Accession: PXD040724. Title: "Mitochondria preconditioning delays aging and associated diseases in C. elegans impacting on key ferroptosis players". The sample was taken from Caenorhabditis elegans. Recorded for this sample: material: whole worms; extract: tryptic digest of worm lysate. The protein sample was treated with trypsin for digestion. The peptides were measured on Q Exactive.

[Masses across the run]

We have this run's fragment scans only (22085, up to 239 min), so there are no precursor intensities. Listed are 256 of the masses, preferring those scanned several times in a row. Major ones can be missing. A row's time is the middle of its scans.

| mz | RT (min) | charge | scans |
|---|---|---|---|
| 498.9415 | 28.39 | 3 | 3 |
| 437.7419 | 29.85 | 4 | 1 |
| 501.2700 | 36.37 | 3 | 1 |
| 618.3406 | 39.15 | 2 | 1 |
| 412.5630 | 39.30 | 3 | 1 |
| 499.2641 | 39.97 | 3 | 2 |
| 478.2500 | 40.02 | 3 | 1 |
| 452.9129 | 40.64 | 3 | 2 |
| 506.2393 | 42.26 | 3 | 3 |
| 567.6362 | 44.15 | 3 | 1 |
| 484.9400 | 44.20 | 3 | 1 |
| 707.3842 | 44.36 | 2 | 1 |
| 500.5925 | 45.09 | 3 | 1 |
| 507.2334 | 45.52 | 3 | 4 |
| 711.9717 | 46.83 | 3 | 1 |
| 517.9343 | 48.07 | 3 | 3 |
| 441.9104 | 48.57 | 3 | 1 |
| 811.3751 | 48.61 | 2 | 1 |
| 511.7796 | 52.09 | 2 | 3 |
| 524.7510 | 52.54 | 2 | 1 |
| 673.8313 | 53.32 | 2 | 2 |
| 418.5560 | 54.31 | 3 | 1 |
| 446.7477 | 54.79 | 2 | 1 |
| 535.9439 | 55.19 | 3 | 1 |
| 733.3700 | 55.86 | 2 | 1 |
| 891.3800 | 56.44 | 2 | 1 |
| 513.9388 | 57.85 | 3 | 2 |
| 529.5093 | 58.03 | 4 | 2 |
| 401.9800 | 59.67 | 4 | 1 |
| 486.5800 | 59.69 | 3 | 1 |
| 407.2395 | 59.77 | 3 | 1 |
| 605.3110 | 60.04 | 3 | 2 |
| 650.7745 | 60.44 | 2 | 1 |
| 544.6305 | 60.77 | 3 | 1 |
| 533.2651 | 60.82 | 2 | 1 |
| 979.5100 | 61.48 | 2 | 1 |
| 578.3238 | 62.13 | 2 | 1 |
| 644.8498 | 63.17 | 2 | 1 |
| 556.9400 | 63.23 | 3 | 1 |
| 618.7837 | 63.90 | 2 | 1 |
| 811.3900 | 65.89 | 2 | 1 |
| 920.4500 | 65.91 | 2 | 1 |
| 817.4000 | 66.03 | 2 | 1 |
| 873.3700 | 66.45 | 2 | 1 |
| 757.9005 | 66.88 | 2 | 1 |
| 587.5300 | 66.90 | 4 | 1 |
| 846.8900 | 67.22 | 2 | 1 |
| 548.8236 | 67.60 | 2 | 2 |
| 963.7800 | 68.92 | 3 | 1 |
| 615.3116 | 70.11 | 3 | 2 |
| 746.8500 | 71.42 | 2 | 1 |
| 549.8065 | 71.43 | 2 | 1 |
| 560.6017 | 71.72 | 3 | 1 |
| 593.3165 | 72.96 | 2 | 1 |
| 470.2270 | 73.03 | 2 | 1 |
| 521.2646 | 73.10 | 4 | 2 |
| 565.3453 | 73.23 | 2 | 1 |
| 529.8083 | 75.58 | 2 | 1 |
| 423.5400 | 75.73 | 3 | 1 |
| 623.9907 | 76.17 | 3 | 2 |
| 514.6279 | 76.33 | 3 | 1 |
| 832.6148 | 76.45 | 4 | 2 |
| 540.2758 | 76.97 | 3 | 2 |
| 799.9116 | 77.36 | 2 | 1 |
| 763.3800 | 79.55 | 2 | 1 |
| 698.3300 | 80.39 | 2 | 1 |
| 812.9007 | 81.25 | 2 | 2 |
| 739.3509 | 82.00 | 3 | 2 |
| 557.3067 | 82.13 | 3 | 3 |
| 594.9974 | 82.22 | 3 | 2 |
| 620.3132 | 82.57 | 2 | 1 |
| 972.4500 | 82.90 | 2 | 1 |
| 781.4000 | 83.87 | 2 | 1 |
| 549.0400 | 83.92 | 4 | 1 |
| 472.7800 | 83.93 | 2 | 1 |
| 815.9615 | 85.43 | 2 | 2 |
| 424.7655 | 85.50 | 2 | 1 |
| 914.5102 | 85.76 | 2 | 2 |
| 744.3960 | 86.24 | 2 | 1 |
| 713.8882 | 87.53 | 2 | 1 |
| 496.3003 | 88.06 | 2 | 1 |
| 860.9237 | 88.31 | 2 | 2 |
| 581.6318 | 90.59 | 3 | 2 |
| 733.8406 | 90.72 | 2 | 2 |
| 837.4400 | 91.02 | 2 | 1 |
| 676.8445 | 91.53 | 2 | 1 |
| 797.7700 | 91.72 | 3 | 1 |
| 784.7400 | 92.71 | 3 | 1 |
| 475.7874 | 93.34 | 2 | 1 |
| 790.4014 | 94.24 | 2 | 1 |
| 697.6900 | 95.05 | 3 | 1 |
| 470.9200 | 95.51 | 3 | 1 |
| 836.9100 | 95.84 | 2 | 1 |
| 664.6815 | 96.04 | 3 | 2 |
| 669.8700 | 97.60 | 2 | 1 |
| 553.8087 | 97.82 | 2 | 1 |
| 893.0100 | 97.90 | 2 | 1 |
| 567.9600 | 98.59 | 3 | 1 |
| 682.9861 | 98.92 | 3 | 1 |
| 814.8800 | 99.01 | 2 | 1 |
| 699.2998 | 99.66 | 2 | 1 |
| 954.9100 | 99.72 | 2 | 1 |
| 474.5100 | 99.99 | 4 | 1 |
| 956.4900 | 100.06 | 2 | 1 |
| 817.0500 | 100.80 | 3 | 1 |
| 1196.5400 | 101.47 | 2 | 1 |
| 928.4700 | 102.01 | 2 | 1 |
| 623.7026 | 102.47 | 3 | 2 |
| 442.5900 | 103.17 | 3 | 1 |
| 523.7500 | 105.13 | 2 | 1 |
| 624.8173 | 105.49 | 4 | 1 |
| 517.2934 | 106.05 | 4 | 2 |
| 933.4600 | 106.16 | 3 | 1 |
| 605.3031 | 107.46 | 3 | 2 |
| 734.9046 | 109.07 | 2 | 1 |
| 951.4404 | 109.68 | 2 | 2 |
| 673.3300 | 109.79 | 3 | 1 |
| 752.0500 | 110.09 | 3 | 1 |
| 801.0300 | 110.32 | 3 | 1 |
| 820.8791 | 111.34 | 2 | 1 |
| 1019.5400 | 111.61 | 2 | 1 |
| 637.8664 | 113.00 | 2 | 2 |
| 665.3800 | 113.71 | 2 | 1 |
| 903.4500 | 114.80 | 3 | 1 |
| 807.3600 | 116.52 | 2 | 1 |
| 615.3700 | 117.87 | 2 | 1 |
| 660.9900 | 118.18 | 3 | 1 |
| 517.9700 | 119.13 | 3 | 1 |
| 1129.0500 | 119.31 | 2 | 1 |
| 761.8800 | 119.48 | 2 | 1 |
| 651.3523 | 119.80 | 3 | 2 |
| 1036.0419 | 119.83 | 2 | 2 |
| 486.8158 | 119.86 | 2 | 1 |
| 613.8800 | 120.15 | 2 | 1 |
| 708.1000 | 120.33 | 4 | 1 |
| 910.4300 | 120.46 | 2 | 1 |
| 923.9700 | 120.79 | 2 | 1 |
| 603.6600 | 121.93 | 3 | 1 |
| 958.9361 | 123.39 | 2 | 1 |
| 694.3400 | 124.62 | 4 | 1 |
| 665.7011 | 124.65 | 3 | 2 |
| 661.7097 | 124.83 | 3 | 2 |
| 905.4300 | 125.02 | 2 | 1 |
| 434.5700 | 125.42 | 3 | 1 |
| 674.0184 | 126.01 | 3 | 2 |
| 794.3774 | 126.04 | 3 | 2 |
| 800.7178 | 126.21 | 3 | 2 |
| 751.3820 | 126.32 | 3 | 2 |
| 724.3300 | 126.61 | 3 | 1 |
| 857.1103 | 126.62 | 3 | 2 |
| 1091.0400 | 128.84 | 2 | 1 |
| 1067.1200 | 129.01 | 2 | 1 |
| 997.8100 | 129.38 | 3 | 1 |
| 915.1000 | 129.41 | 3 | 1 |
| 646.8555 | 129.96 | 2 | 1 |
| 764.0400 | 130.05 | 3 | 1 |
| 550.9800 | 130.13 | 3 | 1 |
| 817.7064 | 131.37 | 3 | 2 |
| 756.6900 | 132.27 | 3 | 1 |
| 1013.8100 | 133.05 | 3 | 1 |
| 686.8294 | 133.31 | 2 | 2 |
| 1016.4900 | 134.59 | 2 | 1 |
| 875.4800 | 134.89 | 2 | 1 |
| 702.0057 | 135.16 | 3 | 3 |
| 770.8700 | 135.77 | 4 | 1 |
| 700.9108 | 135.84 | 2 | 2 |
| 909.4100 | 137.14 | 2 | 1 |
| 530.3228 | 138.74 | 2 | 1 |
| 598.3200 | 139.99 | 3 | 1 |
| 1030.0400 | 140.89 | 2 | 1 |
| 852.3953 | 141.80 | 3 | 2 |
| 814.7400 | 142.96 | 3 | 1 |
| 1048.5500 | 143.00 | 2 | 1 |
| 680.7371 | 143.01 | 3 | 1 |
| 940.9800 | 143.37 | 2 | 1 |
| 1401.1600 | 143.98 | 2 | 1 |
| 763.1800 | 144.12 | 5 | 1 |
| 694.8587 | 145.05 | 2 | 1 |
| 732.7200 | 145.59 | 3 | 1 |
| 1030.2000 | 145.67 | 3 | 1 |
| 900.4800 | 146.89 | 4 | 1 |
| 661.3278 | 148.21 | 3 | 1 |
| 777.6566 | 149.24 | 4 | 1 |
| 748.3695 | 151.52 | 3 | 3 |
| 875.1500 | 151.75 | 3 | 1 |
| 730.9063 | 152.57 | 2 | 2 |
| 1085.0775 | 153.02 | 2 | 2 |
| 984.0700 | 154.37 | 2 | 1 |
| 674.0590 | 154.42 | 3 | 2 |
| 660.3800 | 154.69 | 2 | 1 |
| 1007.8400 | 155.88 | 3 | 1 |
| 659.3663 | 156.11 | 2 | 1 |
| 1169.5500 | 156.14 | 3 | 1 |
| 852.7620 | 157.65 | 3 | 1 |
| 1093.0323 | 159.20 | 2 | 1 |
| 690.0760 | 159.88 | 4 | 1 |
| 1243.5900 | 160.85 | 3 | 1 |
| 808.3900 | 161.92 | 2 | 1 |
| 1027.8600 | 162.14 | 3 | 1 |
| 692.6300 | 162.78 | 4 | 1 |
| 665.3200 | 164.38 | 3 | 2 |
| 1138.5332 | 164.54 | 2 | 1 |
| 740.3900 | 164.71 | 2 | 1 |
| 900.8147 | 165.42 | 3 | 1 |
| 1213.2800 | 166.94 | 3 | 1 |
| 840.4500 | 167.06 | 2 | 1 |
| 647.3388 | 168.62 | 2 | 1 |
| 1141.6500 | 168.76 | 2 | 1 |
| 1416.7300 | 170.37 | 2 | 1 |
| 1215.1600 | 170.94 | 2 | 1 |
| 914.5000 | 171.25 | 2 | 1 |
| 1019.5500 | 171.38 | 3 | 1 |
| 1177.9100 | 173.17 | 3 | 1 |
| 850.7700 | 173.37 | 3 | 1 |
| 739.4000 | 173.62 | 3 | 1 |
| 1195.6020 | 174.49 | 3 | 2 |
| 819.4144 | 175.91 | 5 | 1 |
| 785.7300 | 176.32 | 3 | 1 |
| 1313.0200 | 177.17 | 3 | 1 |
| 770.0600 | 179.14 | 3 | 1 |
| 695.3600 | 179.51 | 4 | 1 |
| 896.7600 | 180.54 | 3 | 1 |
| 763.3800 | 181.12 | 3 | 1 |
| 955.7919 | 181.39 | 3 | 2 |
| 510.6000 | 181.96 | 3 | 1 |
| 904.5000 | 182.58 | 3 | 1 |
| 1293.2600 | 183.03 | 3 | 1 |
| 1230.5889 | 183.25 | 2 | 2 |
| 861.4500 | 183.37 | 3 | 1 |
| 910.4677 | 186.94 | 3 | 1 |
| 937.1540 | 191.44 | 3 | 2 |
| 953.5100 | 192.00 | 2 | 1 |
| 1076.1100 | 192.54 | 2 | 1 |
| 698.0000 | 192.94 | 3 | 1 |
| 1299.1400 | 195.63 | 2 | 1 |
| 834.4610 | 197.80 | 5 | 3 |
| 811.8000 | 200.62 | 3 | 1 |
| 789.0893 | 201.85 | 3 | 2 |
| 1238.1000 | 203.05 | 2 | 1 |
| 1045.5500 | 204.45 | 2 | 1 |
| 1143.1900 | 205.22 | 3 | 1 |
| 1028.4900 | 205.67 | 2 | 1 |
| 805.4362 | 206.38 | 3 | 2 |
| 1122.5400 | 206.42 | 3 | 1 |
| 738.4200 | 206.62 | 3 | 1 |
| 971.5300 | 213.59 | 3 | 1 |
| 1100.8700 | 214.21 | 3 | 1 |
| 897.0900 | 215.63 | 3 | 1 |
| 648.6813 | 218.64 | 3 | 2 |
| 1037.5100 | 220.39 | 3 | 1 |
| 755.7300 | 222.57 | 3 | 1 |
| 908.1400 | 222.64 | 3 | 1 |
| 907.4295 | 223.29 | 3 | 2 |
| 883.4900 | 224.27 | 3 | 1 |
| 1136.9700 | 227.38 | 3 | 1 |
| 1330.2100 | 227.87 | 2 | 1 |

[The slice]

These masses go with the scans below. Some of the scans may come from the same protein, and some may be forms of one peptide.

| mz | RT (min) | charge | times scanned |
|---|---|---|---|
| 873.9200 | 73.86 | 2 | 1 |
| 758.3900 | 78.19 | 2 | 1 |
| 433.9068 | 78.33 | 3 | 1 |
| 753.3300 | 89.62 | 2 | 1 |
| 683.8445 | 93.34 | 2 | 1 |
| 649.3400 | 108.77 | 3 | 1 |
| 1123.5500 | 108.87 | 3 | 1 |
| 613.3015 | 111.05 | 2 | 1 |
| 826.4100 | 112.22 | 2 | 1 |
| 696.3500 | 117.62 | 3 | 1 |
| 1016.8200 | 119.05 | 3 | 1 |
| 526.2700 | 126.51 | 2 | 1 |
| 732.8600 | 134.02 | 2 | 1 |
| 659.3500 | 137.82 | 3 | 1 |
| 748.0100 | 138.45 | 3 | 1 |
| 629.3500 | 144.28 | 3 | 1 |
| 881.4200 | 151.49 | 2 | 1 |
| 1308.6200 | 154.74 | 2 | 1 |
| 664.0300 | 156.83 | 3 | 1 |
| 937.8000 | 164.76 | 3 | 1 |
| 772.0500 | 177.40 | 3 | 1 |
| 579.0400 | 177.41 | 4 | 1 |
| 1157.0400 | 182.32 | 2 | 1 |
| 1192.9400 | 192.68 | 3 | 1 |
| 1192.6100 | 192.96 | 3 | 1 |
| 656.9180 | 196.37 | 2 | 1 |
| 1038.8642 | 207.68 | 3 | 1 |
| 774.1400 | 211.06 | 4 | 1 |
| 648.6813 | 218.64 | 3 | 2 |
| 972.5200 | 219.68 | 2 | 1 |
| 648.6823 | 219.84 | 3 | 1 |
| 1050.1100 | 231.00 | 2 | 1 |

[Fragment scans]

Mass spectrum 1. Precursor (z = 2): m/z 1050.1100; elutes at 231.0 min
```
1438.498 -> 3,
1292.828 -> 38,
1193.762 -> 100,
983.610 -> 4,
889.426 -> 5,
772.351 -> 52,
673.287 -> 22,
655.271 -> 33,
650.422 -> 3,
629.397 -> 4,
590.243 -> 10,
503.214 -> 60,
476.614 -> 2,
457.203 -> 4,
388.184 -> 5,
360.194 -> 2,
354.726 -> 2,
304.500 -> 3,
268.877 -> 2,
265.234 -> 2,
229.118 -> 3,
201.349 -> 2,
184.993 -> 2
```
Best candidate: QYLDSTVVPILLQGLGALAK
Confidence in the match: 60%
From: Dosage compensation protein dpy-30 (dpy-30, Q10661), if the peptide is right
Labelled peaks:
229.118 internal-LD
388.184 b3-17
503.214 b4-17
590.243 b5-17
629.397 y7
889.426 b8-17
983.610 y10
1193.762 y12
1292.828 y13

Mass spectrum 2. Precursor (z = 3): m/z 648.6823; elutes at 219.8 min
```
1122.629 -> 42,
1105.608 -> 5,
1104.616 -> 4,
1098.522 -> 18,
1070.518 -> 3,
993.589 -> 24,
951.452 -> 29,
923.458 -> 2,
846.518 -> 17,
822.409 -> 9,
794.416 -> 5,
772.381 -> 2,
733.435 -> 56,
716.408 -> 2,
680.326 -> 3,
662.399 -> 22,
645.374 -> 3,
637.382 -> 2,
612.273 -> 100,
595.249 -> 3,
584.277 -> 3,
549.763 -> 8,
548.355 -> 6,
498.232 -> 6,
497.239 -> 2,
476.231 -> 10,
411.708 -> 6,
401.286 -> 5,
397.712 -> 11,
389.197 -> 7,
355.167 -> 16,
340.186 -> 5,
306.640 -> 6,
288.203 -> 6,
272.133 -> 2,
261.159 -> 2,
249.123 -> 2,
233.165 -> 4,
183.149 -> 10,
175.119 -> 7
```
Best candidate: DRPENPIEFLANFLLR
Confidence in the match: 99%
From: Dosage compensation protein dpy-30 (dpy-30, Q10661)
Labelled peaks:
175.119 y1
233.165 internal-FL-28
261.159 internal-FL
272.133 b2
288.203 y2
306.640 b5^2
340.186 internal-PIE
355.167 b6^2
401.286 y3
411.708 b7^2
476.231 b8^2
498.232 b4
548.355 y4
549.763 b9^2
584.277 a5
595.249 b5-17
612.273 b5
645.374 y5-17
662.399 y5
680.326 internal-PENPIE
716.408 y6-17
733.435 y6
772.381 b13^2
794.416 a7
822.409 b7
846.518 y7
923.458 a8
951.452 b8
993.589 y8
1070.518 a9
1098.522 b9
1104.616 y9-18
1105.608 y9-17
1122.629 y9

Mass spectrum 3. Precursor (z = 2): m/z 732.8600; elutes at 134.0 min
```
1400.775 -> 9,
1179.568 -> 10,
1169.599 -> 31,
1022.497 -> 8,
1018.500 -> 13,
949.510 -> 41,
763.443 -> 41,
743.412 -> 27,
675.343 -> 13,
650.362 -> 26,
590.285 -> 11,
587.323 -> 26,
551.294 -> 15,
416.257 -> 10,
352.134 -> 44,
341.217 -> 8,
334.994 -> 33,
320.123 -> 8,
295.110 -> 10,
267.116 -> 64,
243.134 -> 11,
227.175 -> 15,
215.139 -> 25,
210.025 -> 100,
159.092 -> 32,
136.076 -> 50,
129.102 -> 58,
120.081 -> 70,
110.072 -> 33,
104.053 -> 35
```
Best candidate: no confident match

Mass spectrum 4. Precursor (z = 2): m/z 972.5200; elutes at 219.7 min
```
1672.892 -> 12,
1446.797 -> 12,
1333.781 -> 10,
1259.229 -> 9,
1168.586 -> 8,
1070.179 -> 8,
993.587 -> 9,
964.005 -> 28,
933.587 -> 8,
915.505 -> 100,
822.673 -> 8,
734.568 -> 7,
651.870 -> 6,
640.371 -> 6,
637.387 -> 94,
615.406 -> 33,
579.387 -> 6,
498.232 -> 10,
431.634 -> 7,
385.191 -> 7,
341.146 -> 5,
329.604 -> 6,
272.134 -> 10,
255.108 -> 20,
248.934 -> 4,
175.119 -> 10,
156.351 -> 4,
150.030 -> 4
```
The same neutral mass as scan 2, at another charge and at about the same time. Recurring here: that scan's b2, b4, y1 and y8.
Best candidate: DRPENPIEFLANFLLR
Confidence in the match: 90%
From: Dosage compensation protein dpy-30 (dpy-30, Q10661)
Labelled peaks:
175.119 y1
255.108 b2-17
272.134 b2
341.146 internal-PEN
498.232 b4
964.005 precursor-17^2
993.587 y8
1446.797 y12
1672.892 y14

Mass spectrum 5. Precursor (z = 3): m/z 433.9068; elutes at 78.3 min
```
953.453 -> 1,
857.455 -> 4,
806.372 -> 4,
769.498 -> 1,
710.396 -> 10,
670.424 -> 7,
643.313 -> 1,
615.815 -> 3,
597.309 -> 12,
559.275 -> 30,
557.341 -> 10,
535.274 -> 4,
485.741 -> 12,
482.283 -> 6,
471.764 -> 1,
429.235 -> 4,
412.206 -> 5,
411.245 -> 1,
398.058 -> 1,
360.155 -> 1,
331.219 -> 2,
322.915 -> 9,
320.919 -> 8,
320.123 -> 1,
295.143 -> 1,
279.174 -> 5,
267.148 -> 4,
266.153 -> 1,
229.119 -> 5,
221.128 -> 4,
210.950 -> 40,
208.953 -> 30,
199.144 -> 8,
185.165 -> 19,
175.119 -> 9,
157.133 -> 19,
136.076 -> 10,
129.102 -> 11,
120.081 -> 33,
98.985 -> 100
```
Best candidate: IVETFLDAHVR
Confidence in the match: 99%
From: PRotein arginine MethylTransferase (prmt-9, O02325)
Labelled peaks:
120.081 Imm-F
175.119 y1
185.165 a2
411.245 y3
429.235 y7^2
482.283 y4
535.274 y9-18^2
597.309 y5
710.396 y6
857.455 y7

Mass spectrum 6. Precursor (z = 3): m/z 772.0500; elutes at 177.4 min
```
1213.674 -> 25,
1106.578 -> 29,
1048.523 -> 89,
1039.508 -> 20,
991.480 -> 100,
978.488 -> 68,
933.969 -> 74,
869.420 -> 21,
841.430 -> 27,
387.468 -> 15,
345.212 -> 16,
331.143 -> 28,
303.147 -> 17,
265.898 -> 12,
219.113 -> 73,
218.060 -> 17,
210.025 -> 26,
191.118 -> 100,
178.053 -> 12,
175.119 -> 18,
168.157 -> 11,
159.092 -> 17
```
Best candidate: AFLDGNFEEALKHFFVC(+57.02)IR picked at isotope +1
Confidence in the match: 90%
From: PRotein arginine MethylTransferase (prmt-9, O02325)
Labelled peaks:
175.119 y1
191.118 a2
219.113 b2
841.430 y6
933.969 y15^2
978.488 y7
991.480 y16^2
1039.508 y17-17^2
1106.578 y8

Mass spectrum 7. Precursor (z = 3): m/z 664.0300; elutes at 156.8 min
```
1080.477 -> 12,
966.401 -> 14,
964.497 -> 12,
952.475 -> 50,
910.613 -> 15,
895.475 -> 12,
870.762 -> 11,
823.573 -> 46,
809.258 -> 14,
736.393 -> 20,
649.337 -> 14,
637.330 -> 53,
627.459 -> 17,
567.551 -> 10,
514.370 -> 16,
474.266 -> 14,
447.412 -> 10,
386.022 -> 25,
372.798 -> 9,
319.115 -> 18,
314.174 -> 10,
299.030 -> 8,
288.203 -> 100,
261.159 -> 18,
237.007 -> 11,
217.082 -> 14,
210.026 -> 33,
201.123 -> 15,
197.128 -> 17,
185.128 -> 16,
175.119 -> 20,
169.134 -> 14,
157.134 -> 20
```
Best candidate: KMAEFDEDLSPVLLIIR picked at isotope +1
Confidence in the match: 90%
From: Oxidation resistance protein 1 (lmd-3, H2L003)
Labelled peaks:
175.119 y1
288.203 y2
514.370 y4
627.459 y5
823.573 y7
910.613 y8
966.401 b8

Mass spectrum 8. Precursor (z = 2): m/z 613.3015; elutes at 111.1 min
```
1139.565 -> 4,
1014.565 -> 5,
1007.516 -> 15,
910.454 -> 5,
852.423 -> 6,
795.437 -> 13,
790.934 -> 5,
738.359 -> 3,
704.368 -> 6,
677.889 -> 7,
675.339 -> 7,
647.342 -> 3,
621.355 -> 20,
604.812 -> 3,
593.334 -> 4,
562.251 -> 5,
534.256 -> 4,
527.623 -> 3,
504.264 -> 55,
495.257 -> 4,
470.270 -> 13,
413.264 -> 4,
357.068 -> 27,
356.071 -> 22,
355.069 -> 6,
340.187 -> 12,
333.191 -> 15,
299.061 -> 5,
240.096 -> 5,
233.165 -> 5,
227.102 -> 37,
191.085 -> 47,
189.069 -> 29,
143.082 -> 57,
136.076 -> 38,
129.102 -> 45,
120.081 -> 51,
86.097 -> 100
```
Best candidate: SMPDTTFIWK
Confidence in the match: 99%
From: glucuronosyltransferase (ugt-19, Q9TYY5)
Labelled peaks:
86.097 Imm-L/I
120.081 Imm-F
129.102 y1-18
191.085 a2
333.191 y2
495.257 y8-18^2
504.264 y8^2
562.251 internal-PDTTF
593.334 y4
795.437 y6
910.454 y7
1007.516 y8

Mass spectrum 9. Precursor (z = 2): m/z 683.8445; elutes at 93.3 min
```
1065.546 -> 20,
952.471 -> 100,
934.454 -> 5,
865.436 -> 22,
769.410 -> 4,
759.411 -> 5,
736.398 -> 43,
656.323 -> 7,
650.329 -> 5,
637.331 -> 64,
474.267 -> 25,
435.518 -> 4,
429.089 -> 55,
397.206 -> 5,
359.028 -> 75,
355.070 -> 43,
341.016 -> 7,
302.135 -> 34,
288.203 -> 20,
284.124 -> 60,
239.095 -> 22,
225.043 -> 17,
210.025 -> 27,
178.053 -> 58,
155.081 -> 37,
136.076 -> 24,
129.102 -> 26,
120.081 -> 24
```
Best candidate: ATELSEVYGEIR
Confidence in the match: 99%
From: Ubiquitin thioesterase otubain-like (otub-1, Q9XVR6)
Labelled peaks:
136.076 Imm-Y
155.081 b2-18
284.124 b3-18
288.203 y2
302.135 b3
397.206 b4-18
474.267 y4
637.331 y5
736.398 y6
865.436 y7
934.454 y8-18
952.471 y8
1065.546 y9

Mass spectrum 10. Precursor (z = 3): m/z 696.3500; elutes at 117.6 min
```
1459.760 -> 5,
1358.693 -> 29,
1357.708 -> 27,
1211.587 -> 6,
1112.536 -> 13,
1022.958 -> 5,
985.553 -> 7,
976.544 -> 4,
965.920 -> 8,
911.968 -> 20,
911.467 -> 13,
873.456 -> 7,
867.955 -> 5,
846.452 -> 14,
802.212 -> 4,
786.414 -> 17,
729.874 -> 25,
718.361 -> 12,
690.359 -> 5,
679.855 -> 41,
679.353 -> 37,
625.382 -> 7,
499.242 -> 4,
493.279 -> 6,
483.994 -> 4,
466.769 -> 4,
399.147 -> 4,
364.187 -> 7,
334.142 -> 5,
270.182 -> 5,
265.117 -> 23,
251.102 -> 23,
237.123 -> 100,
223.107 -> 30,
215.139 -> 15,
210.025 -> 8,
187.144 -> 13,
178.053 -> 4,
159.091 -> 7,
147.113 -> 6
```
Best candidate: unknown

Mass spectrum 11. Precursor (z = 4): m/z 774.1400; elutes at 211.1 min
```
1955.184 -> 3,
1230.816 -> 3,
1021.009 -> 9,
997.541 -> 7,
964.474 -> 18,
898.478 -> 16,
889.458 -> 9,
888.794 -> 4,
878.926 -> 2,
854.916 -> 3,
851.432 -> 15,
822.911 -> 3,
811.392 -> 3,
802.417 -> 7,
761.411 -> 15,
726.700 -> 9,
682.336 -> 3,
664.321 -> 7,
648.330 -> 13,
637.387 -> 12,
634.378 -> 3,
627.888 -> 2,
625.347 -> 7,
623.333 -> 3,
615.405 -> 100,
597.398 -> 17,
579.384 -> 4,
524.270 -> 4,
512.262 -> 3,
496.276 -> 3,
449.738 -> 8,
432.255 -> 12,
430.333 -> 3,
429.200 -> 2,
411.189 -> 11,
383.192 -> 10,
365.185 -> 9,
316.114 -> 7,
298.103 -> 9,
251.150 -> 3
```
Best candidate: not identified

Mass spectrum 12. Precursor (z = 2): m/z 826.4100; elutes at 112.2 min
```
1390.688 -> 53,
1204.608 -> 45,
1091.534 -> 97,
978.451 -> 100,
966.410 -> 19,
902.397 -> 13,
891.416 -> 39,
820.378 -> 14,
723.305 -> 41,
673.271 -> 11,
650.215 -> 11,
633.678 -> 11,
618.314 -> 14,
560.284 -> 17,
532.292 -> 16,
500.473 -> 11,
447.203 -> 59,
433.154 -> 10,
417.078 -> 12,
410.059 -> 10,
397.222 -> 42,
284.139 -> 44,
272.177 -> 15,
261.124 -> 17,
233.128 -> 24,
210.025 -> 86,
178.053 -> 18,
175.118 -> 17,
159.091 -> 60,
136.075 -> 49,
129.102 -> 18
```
Best candidate: unassigned
Some peaks fit a peptide that may have been co-isolated: YPWIISASDDQTVR (2+), giving y1 175.118, b2 261.124, b3 447.203, b4 560.284, y7 820.378, y8 891.416, y9 978.451, y10 1091.534, y12 1390.688

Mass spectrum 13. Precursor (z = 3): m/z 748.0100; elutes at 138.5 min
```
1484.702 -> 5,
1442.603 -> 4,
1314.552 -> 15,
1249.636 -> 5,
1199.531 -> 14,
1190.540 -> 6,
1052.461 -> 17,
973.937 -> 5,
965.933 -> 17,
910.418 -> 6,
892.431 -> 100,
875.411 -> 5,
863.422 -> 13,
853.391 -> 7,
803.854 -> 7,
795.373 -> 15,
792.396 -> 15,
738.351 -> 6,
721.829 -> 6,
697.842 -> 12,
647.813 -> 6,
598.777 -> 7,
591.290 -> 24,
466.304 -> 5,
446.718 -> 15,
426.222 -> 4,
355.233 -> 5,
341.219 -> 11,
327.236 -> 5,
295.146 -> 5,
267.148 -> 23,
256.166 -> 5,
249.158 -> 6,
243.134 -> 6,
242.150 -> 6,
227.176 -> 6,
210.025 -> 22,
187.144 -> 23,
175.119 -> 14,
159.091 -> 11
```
Best candidate: FFQN(+0.98)VYKDFC(+57.02)PGFWTER
Confidence in the match: 60%
Could also be: FFQNVYKDFC(+57.02)PGFWTER picked at isotope +1 - 25%
From: Cytochrome oxidase c subunit VIb (cox-6b, Q9BL34)
Labelled peaks under the best match:
159.091 Imm-W
175.119 y1
267.148 a2
295.146 b2
446.718 y7^2
591.290 y4
721.829 y11^2
738.351 y5
795.373 y6
875.411 y7-17
892.431 y7
910.418 y14^2
965.933 y15-17^2
1052.461 y8
1190.540 b9
1199.531 y9
1314.552 y10

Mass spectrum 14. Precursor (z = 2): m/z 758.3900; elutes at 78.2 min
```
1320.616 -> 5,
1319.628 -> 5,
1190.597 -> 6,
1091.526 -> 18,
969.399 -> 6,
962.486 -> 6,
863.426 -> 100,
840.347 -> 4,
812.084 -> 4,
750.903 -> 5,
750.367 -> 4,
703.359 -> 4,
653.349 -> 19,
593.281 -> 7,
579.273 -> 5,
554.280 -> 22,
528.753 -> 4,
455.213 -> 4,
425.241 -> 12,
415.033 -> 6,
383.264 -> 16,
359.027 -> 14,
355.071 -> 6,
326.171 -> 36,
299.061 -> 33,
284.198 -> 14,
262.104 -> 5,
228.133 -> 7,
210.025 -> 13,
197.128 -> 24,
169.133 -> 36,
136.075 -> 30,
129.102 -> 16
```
Best candidate: PVEVEVPPTTYER
Confidence in the match: 90%
From: Cytochrome oxidase c subunit VIb (cox-6b, Q9BL34)
Labelled peaks:
136.075 Imm-Y
169.133 a2
197.128 b2
326.171 b3
425.241 b4
554.280 b5
653.349 b6
863.426 y7
962.486 y8
1091.526 y9
1190.597 y10
1319.628 y11

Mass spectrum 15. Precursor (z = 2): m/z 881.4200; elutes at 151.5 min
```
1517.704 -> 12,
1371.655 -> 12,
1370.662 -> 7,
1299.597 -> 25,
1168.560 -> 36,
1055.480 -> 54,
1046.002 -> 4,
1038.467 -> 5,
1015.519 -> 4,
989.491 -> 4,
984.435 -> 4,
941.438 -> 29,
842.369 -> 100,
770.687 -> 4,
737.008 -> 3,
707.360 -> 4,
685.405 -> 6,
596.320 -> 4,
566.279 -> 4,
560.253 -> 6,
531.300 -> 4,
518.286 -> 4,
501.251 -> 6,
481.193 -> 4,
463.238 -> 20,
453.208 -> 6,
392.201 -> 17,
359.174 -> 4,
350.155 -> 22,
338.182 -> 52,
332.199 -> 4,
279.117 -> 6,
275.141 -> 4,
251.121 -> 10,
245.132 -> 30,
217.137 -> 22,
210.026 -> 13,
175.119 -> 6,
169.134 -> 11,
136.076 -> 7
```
Best candidate: IMFAMLNVPYEDYR
Confidence in the match: 99%
From: Glutathione S-transferase 4 (gst-4, Q21355)
Labelled peaks:
136.076 Imm-Y
175.119 y1
217.137 a2
245.132 b2
251.121 internal-MF-28
279.117 internal-MF
338.182 y2
350.155 internal-MFA
359.174 internal-MLN
392.201 b3
453.208 y3
463.238 b4
481.193 internal-MFAM
707.360 b6
842.369 y6
941.438 y7
1055.480 y8
1168.560 y9
1299.597 y10
1517.704 y12

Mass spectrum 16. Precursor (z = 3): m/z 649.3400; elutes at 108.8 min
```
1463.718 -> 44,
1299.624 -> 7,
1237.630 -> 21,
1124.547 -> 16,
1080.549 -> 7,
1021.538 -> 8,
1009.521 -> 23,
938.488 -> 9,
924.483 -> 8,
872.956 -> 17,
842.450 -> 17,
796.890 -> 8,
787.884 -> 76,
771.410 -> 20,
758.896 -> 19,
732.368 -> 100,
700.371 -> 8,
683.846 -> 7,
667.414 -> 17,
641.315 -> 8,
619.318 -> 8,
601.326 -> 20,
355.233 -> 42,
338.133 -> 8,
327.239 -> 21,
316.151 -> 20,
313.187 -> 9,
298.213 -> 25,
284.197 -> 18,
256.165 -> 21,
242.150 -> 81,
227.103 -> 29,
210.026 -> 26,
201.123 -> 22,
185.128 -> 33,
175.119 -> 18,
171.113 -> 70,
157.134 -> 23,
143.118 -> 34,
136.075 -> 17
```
Best candidate: VAALQPELDAEIEKYEK
Confidence in the match: 99%
From: DyNactin Complex component (dnc-3, Q965K5)
Labelled peaks:
136.075 Imm-Y
143.118 a2
157.134 internal-AL-28
171.113 b2
185.128 internal-AL
227.103 internal-PE
242.150 b3
256.165 internal-AAL
313.187 internal-ALQ
327.239 a4
355.233 b4
619.318 y10^2
683.846 y11^2
732.368 y12^2
787.884 y13-17^2
938.488 y7
1009.521 y8
1124.547 y9
1237.630 y10
1463.718 y12

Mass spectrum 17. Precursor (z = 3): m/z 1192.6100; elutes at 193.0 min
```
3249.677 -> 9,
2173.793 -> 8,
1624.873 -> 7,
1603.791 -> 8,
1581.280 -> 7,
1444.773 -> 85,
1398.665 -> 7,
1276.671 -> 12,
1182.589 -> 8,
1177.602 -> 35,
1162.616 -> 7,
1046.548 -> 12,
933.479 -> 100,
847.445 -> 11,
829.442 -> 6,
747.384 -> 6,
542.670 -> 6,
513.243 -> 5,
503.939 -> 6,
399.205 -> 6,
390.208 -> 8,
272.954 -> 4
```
Best candidate: LNVFVTHGGLGSVTELSMMGTPAVMIPLFADQSR
Confidence in the match: 60%
From: glucuronosyltransferase (ugt-19, Q9TYY5), if the peptide is right
Labelled peaks:
390.208 y3
399.205 internal-PAVM
747.384 b15-18^2
847.445 b17-18^2
933.479 y8
1046.548 y9
1177.602 y10
1276.671 y11
1444.773 y13
1624.873 b16

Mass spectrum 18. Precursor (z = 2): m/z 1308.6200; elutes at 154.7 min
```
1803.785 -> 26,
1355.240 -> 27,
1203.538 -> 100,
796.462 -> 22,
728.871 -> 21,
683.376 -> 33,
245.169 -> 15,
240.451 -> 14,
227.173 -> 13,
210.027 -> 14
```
Best candidate: AIAAQDLIQEEETPQGFFEDHGLG picked at isotope +1
Confidence in the match: 60%
From: AP complex subunit sigma (aps-1, O16369), if the peptide is right
Labelled peaks:
683.376 b7
796.462 b8
1203.538 y11

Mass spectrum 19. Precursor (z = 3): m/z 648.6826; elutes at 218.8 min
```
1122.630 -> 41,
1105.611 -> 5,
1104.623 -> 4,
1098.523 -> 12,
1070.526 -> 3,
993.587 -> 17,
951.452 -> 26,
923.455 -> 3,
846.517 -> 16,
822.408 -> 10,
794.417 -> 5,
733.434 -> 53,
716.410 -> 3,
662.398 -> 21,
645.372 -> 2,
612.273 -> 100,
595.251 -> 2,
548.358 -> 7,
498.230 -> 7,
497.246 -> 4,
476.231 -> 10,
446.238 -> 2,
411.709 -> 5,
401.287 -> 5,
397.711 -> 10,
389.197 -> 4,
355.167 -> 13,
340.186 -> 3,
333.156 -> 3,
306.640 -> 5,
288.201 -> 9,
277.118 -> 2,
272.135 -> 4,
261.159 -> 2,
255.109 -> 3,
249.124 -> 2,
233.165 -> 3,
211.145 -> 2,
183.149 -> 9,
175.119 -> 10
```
The same neutral mass as scan 4, at another charge. Shared peaks include that scan's b2, b4, y1 and y8.
Best candidate: DRPENPIEFLANFLLR
Confidence in the match: 99%
From: Dosage compensation protein dpy-30 (dpy-30, Q10661)
Labelled peaks:
175.119 y1
183.149 internal-PI-28
211.145 internal-PI
233.165 internal-FL-28
249.124 internal-EF-28
255.109 b2-17
261.159 internal-FL
272.135 b2
277.118 internal-EF
288.201 y2
306.640 b5^2
333.156 internal-ANF
340.186 internal-PIE
355.167 b6^2
401.287 y3
411.709 b7^2
446.238 internal-FLAN
476.231 b8^2
497.246 internal-RPEN
498.230 b4
548.358 y4
595.251 b5-17
612.273 b5
645.372 y5-17
662.398 y5
716.410 y6-17
733.434 y6
794.417 a7
822.408 b7
846.517 y7
923.455 a8
951.452 b8
993.587 y8
1070.526 a9
1098.523 b9
1104.623 y9-18
1105.611 y9-17
1122.630 y9

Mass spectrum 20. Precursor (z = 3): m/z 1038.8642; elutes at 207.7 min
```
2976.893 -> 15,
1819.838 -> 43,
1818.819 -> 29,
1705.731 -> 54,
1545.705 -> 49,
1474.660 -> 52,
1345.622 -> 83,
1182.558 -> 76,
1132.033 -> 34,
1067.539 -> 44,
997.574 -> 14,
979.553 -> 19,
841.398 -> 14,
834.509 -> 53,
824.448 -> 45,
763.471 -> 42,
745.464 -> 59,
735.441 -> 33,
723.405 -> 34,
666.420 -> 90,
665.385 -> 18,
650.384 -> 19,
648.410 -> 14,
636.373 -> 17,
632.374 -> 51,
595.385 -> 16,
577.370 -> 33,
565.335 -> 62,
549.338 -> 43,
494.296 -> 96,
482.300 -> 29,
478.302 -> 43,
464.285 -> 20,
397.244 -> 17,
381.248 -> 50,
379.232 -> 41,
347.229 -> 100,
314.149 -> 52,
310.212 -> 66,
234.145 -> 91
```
Best candidate: SVPLVATLAPFSILC(+57.02)AEYDNETSAAFLSK
Confidence in the match: 99%
From: Ubiquitin thioesterase otubain-like (otub-1, Q9XVR6)
Labelled peaks:
234.145 y2
310.212 internal-VPL
347.229 y3
379.232 b4-18
381.248 internal-PLVA
397.244 b4
478.302 b5-18
482.300 internal-PLVAT
494.296 y4
549.338 b6-18
565.335 y5
595.385 internal-PLVATL
636.373 y6
650.384 b7-18
723.405 y7
763.471 b8-18
824.448 y8
834.509 b9-18
1067.539 y10
1132.033 y20^2
1182.558 y11
1345.622 y12
1474.660 y13
1545.705 y14
1705.731 y15
1818.819 y16
1819.838 y16 iso1

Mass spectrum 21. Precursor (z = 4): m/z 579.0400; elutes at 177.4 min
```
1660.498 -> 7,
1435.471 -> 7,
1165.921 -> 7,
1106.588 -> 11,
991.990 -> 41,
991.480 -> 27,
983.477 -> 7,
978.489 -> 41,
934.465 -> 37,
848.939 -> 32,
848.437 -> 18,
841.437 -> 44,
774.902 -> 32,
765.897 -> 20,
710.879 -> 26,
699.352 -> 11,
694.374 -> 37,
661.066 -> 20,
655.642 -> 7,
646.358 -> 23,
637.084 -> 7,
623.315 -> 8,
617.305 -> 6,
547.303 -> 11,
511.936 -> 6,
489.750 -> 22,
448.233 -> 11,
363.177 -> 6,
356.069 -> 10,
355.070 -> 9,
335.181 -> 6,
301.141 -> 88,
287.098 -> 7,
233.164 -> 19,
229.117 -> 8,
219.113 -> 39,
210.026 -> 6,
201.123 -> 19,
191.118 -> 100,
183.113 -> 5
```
Best candidate: AFLDGNFEEALKHFFVC(+57.02)IR
Confidence in the match: 99%
From: PRotein arginine MethylTransferase (prmt-9, O02325)
Labelled peaks:
191.118 a2
201.123 internal-LD-28
219.113 b2
229.117 internal-LD
287.098 internal-DGN
448.233 y3
489.750 y7^2
547.303 y4
694.374 y5
765.897 y12-18^2
774.902 y12^2
841.437 y6
848.437 y13^2
848.939 y13^2 iso1
978.489 y7
991.480 y16^2
1106.588 y8

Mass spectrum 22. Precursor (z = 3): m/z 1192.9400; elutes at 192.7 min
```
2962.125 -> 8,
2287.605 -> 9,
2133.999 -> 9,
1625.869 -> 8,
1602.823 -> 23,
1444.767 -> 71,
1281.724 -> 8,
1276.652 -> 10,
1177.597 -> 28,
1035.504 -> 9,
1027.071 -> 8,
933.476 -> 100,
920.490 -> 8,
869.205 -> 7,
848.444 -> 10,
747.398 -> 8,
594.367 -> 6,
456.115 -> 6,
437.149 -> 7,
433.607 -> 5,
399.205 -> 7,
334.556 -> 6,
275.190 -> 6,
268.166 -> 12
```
Best candidate: LNVFVTHGGLGSVTELSMMGTPAVMIPLFADQSR picked at isotope +1
Confidence in the match: 35%
Could also be: LN(+0.98)VFVTHGGLGSVTELSMMGTPAVMIPLFADQSR - 25%
From: glucuronosyltransferase (ugt-19, Q9TYY5), if the peptide is right
Labelled peaks under the best match:
268.166 internal-PAV
399.205 internal-PAVM
933.476 y8
1177.597 y10
1276.652 y11
1444.767 y13
1602.823 y15

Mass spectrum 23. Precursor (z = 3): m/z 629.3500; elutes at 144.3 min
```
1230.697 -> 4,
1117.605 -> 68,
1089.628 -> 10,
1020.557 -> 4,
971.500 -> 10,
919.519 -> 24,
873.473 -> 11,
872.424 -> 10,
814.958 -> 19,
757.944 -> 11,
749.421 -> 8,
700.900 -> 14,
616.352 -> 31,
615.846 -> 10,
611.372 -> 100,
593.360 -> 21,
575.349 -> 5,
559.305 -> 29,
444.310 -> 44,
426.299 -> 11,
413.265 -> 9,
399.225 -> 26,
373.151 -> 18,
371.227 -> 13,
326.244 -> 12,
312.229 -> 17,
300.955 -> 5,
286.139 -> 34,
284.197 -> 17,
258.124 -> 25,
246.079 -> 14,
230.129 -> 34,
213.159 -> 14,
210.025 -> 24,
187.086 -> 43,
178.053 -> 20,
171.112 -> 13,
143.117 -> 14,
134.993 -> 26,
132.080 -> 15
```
Best candidate: AWDLGIIPFKEPC(+57.02)LVK
Confidence in the match: 99%
From: PRotein arginine MethylTransferase (prmt-9, O02325)
Labelled peaks:
230.129 a2
258.124 b2
284.197 internal-LGI
286.139 internal-DLG
373.151 b3
399.225 internal-DLGI
559.305 y9^2
615.846 y10^2
616.352 y5
700.900 y12^2
814.958 y14^2
873.473 y7
1020.557 y8
1117.605 y9
1230.697 y10

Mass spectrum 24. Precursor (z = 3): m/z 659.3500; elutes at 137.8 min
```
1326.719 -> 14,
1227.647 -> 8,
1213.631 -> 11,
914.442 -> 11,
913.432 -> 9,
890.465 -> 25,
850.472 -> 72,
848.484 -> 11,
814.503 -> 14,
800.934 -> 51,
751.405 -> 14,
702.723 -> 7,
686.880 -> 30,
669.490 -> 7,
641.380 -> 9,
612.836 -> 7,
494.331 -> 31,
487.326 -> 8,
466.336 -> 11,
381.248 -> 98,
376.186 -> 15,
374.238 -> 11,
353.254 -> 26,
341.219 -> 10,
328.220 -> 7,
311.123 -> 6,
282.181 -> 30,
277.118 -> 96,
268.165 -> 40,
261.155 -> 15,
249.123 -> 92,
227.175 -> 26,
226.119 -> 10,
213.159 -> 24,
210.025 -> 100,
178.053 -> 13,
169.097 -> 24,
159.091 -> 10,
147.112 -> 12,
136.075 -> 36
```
Best candidate: FEVVEPARDDFLAIINK
Confidence in the match: 90%
From: Glutathione S-transferase 4 (gst-4, Q21355)
Labelled peaks:
147.112 y1
249.123 a2
261.155 y2
277.118 b2
341.219 internal-IIN
374.238 y3
376.186 b3
487.326 y4
686.880 y12^2
751.405 y13^2
800.934 y14^2
850.472 y15^2

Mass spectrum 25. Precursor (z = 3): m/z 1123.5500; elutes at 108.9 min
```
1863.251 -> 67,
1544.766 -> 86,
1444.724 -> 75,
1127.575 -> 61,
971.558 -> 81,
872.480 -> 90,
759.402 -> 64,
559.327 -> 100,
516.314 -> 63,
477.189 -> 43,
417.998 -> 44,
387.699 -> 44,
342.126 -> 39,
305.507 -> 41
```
Best candidate: ANEPQKSDDNGQAAEAVVTDDEIVLQDQQLK
Confidence in the match: 60%
From: Ubiquitin thioesterase otubain-like (otub-1, Q9XVR6), if the peptide is right
Labelled peaks:
516.314 y4
759.402 y6
872.480 y7
971.558 y8
1544.766 y13

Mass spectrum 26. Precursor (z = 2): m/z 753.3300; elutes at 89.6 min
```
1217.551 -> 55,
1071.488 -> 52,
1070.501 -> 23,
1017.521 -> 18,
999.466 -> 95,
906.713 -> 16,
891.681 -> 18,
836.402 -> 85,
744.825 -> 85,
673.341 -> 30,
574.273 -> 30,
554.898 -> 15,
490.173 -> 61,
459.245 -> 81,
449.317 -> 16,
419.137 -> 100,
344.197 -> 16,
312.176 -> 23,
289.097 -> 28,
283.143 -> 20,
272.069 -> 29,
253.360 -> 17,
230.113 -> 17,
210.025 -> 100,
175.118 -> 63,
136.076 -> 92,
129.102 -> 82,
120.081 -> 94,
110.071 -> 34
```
Best candidate: QC(+57.02)FAYYVDFHR
Confidence in the match: 90%
From: Cytochrome oxidase c subunit VIb (cox-6b, Q9BL34)
Labelled peaks:
110.071 Imm-H
120.081 Imm-F
136.076 Imm-Y
175.118 y1
272.069 b2-17
289.097 b2
312.176 y2
419.137 b3-17
459.245 y3
490.173 b4-17
574.273 y4
673.341 y5
744.825 precursor-17^2
836.402 y6
999.466 y7
1070.501 y8

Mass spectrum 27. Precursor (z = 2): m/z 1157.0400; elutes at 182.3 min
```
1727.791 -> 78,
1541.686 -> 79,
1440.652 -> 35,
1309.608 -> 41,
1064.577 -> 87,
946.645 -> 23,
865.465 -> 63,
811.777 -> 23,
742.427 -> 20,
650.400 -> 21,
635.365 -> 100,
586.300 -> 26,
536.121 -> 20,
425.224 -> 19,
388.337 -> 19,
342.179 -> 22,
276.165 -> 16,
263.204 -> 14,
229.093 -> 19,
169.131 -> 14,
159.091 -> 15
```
Best candidate: MLNNLWTMDNTNPFTMLTR
Confidence in the match: 90%
From: glucuronosyltransferase (ugt-19, Q9TYY5)
Labelled peaks:
159.091 Imm-W
229.093 internal-NN
276.165 y2
586.300 b5
865.465 y7
1309.608 y11
1440.652 y12
1541.686 y13
1727.791 y14

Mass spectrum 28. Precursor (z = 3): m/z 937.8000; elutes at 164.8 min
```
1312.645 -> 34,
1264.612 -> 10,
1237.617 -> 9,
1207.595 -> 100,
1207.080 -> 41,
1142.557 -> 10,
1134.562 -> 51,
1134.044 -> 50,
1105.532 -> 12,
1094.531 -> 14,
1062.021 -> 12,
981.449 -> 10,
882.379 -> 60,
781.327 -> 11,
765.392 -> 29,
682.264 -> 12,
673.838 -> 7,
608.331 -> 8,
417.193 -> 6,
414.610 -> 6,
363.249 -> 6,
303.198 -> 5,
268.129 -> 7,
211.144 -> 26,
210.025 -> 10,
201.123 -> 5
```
Best candidate: STPLFGSSLLNREWELVTVSEMC(+57.02)R
Confidence in the match: 90%
From: Oxidation resistance protein 1 (lmd-3, H2L003)
Labelled peaks:
268.129 b3-18
682.264 y5
781.327 y6
882.379 y7
981.449 y8
1094.531 y9
1207.080 y20^2

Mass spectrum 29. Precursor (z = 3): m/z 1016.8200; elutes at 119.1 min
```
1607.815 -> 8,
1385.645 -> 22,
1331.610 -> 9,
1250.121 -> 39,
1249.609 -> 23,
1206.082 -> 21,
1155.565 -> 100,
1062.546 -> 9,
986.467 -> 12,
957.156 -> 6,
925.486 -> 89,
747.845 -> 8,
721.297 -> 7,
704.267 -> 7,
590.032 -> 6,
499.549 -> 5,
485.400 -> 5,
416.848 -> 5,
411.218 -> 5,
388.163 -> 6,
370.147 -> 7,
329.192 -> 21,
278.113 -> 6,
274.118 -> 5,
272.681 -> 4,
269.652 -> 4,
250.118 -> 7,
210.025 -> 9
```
Best candidate: WSNYSTPIESLYLC(+57.02)GSGAHPGGGVTGAPGR
Confidence in the match: 90%
From: Pyridine nucleotide-disulfide oxidoreductase domain-containing protein 2 (CELE_F37C4.6, O61196)
Labelled peaks:
250.118 internal-NY-28
274.118 b2
278.113 internal-NY
329.192 y3
370.147 b3-18
388.163 b3
721.297 b6-18
747.845 y17^2
925.486 y11
1062.546 y12
1155.565 y24^2
1206.082 y25^2
1249.609 y26^2

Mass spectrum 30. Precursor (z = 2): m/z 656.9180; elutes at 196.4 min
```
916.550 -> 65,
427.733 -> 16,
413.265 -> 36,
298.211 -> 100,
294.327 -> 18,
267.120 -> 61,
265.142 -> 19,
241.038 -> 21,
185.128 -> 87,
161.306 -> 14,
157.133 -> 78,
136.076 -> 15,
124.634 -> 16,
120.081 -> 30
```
Best candidate: AILVGLIEIMLK
Confidence in the match: 90%
From: Ubiquitin thioesterase otubain-like (otub-1, Q9XVR6)
Labelled peaks:
157.133 a2
185.128 b2
298.211 b3
916.550 y8

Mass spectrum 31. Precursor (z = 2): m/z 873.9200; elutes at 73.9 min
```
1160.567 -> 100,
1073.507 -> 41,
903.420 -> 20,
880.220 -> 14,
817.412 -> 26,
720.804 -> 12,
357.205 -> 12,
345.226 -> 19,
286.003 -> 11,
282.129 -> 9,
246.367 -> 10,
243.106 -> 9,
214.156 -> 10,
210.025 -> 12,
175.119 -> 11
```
Best candidate: SSGNQISGIENAEDGIR
Confidence in the match: 90%
From: Oxidation resistance protein 1 (lmd-3, H2L003)
Labelled peaks:
175.119 y1
345.226 y3
903.420 y8
1073.507 y10
1160.567 y11

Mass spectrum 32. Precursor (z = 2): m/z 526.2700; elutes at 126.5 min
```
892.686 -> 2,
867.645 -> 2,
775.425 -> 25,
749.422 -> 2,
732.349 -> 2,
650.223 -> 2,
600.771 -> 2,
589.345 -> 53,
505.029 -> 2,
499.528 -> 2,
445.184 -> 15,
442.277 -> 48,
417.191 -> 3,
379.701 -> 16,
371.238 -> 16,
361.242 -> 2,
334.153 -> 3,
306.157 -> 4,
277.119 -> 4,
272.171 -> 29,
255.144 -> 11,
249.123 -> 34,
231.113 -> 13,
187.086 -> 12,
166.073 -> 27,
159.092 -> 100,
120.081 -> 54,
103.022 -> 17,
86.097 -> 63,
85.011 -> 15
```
Best candidate: EFWFAVPR
Confidence in the match: 99%
From: Oxidation resistance protein 1 (lmd-3, H2L003)
Labelled peaks:
120.081 Imm-F
159.092 Imm-W
249.123 a2
255.144 y2-17
272.171 y2
277.119 b2
306.157 internal-FW-28
334.153 internal-FW
371.238 y3
379.701 y6-17^2
442.277 y4
445.184 b3-18
589.345 y5
775.425 y6

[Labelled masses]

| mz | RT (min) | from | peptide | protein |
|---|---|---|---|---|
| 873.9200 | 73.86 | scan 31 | SSGNQISGIENAEDGIR | lmd-3 |
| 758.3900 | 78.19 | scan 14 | PVEVEVPPTTYER | cox-6b |
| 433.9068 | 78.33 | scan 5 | IVETFLDAHVR | prmt-9 |
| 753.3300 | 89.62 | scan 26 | QC(+57.02)FAYYVDFHR | cox-6b |
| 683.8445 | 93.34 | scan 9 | ATELSEVYGEIR | otub-1 |
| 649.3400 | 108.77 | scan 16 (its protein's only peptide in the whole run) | VAALQPELDAEIEKYEK | dnc-3 (rests on one peptide) |
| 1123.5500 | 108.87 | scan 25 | ANEPQKSDDNGQAAEAVVTDDEIVLQDQQLK (uncertain) | otub-1, if the peptide is right |
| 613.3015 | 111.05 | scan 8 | SMPDTTFIWK | ugt-19 |
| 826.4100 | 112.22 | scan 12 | unknown | - |
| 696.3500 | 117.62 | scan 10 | unknown | - |
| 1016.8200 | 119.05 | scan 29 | WSNYSTPIESLYLC(+57.02)GSGAHPGGGVTGAPGR | Pyridine nucleotide-disulfide oxidoreductase domain-containing protein 2 (O61196) |
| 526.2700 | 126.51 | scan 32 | EFWFAVPR | lmd-3 |
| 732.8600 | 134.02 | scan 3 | unknown | - |
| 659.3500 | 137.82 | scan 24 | FEVVEPARDDFLAIINK | gst-4 |
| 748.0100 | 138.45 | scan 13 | FFQN(+0.98)VYKDFC(+57.02)PGFWTER (uncertain) | cox-6b |
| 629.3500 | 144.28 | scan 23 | AWDLGIIPFKEPC(+57.02)LVK | prmt-9 |
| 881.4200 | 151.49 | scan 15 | IMFAMLNVPYEDYR | gst-4 |
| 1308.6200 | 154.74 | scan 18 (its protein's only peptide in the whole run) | AIAAQDLIQEEETPQGFFEDHGLG picked at isotope +1 (uncertain) | aps-1, if the peptide is right (rests on one peptide) |
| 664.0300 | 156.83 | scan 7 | KMAEFDEDLSPVLLIIR picked at isotope +1 | lmd-3 |
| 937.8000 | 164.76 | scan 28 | STPLFGSSLLNREWELVTVSEMC(+57.02)R | lmd-3 |
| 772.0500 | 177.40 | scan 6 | AFLDGNFEEALKHFFVC(+57.02)IR picked at isotope +1 | prmt-9 |
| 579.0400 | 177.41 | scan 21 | AFLDGNFEEALKHFFVC(+57.02)IR | prmt-9 |
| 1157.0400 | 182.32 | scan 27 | MLNNLWTMDNTNPFTMLTR | ugt-19 |
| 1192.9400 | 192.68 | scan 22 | LNVFVTHGGLGSVTELSMMGTPAVMIPLFADQSR picked at isotope +1 (only a guess) | ugt-19, if the peptide is right |
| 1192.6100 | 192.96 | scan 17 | LNVFVTHGGLGSVTELSMMGTPAVMIPLFADQSR (uncertain) | ugt-19, if the peptide is right |
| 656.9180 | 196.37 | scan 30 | AILVGLIEIMLK | otub-1 |
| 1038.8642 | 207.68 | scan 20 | SVPLVATLAPFSILC(+57.02)AEYDNETSAAFLSK | otub-1 |
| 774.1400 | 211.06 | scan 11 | unknown | - |
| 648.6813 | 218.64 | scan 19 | DRPENPIEFLANFLLR | dpy-30 |
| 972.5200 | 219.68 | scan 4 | DRPENPIEFLANFLLR | dpy-30 |
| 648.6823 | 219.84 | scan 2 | DRPENPIEFLANFLLR | dpy-30 |
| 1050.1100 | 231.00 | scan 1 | QYLDSTVVPILLQGLGALAK (uncertain) | dpy-30, if the peptide is right |

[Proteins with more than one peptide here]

- Scans 5, 6, 21 and 23: 3 peptides of PRotein arginine MethylTransferase (prmt-9, O02325). These scans cover residues 19-37, 250-260 and 391-406 of its 680 residues.
- Scans 7, 28, 31 and 32: 4 peptides of Oxidation resistance protein 1 (lmd-3, H2L003). These scans cover residues 85-101, 558-565, 624-647 and 709-725 of its 840 residues.
- Scans 8 and 27: 2 peptides of glucuronosyltransferase (ugt-19, Q9TYY5). These scans cover residues 91-109 and 326-335 of its 532 residues. Scans 17 and 22 may belong here too.
- Scans 9, 20 and 30: 3 peptides of Ubiquitin thioesterase otubain-like (otub-1, Q9XVR6). These scans cover residues 40-80 and 92-103 of its 284 residues. Scan 25 may belong here too.
- Scans 13, 14 and 26: 3 peptides of Cytochrome oxidase c subunit VIb (cox-6b, Q9BL34). These scans cover residues 2-14, 65-75 and 89-105 of its 121 residues.
- Scans 15 and 24: 2 peptides of Glutathione S-transferase 4 (gst-4, Q21355). These scans cover residues 20-33 and 123-139 of its 207 residues.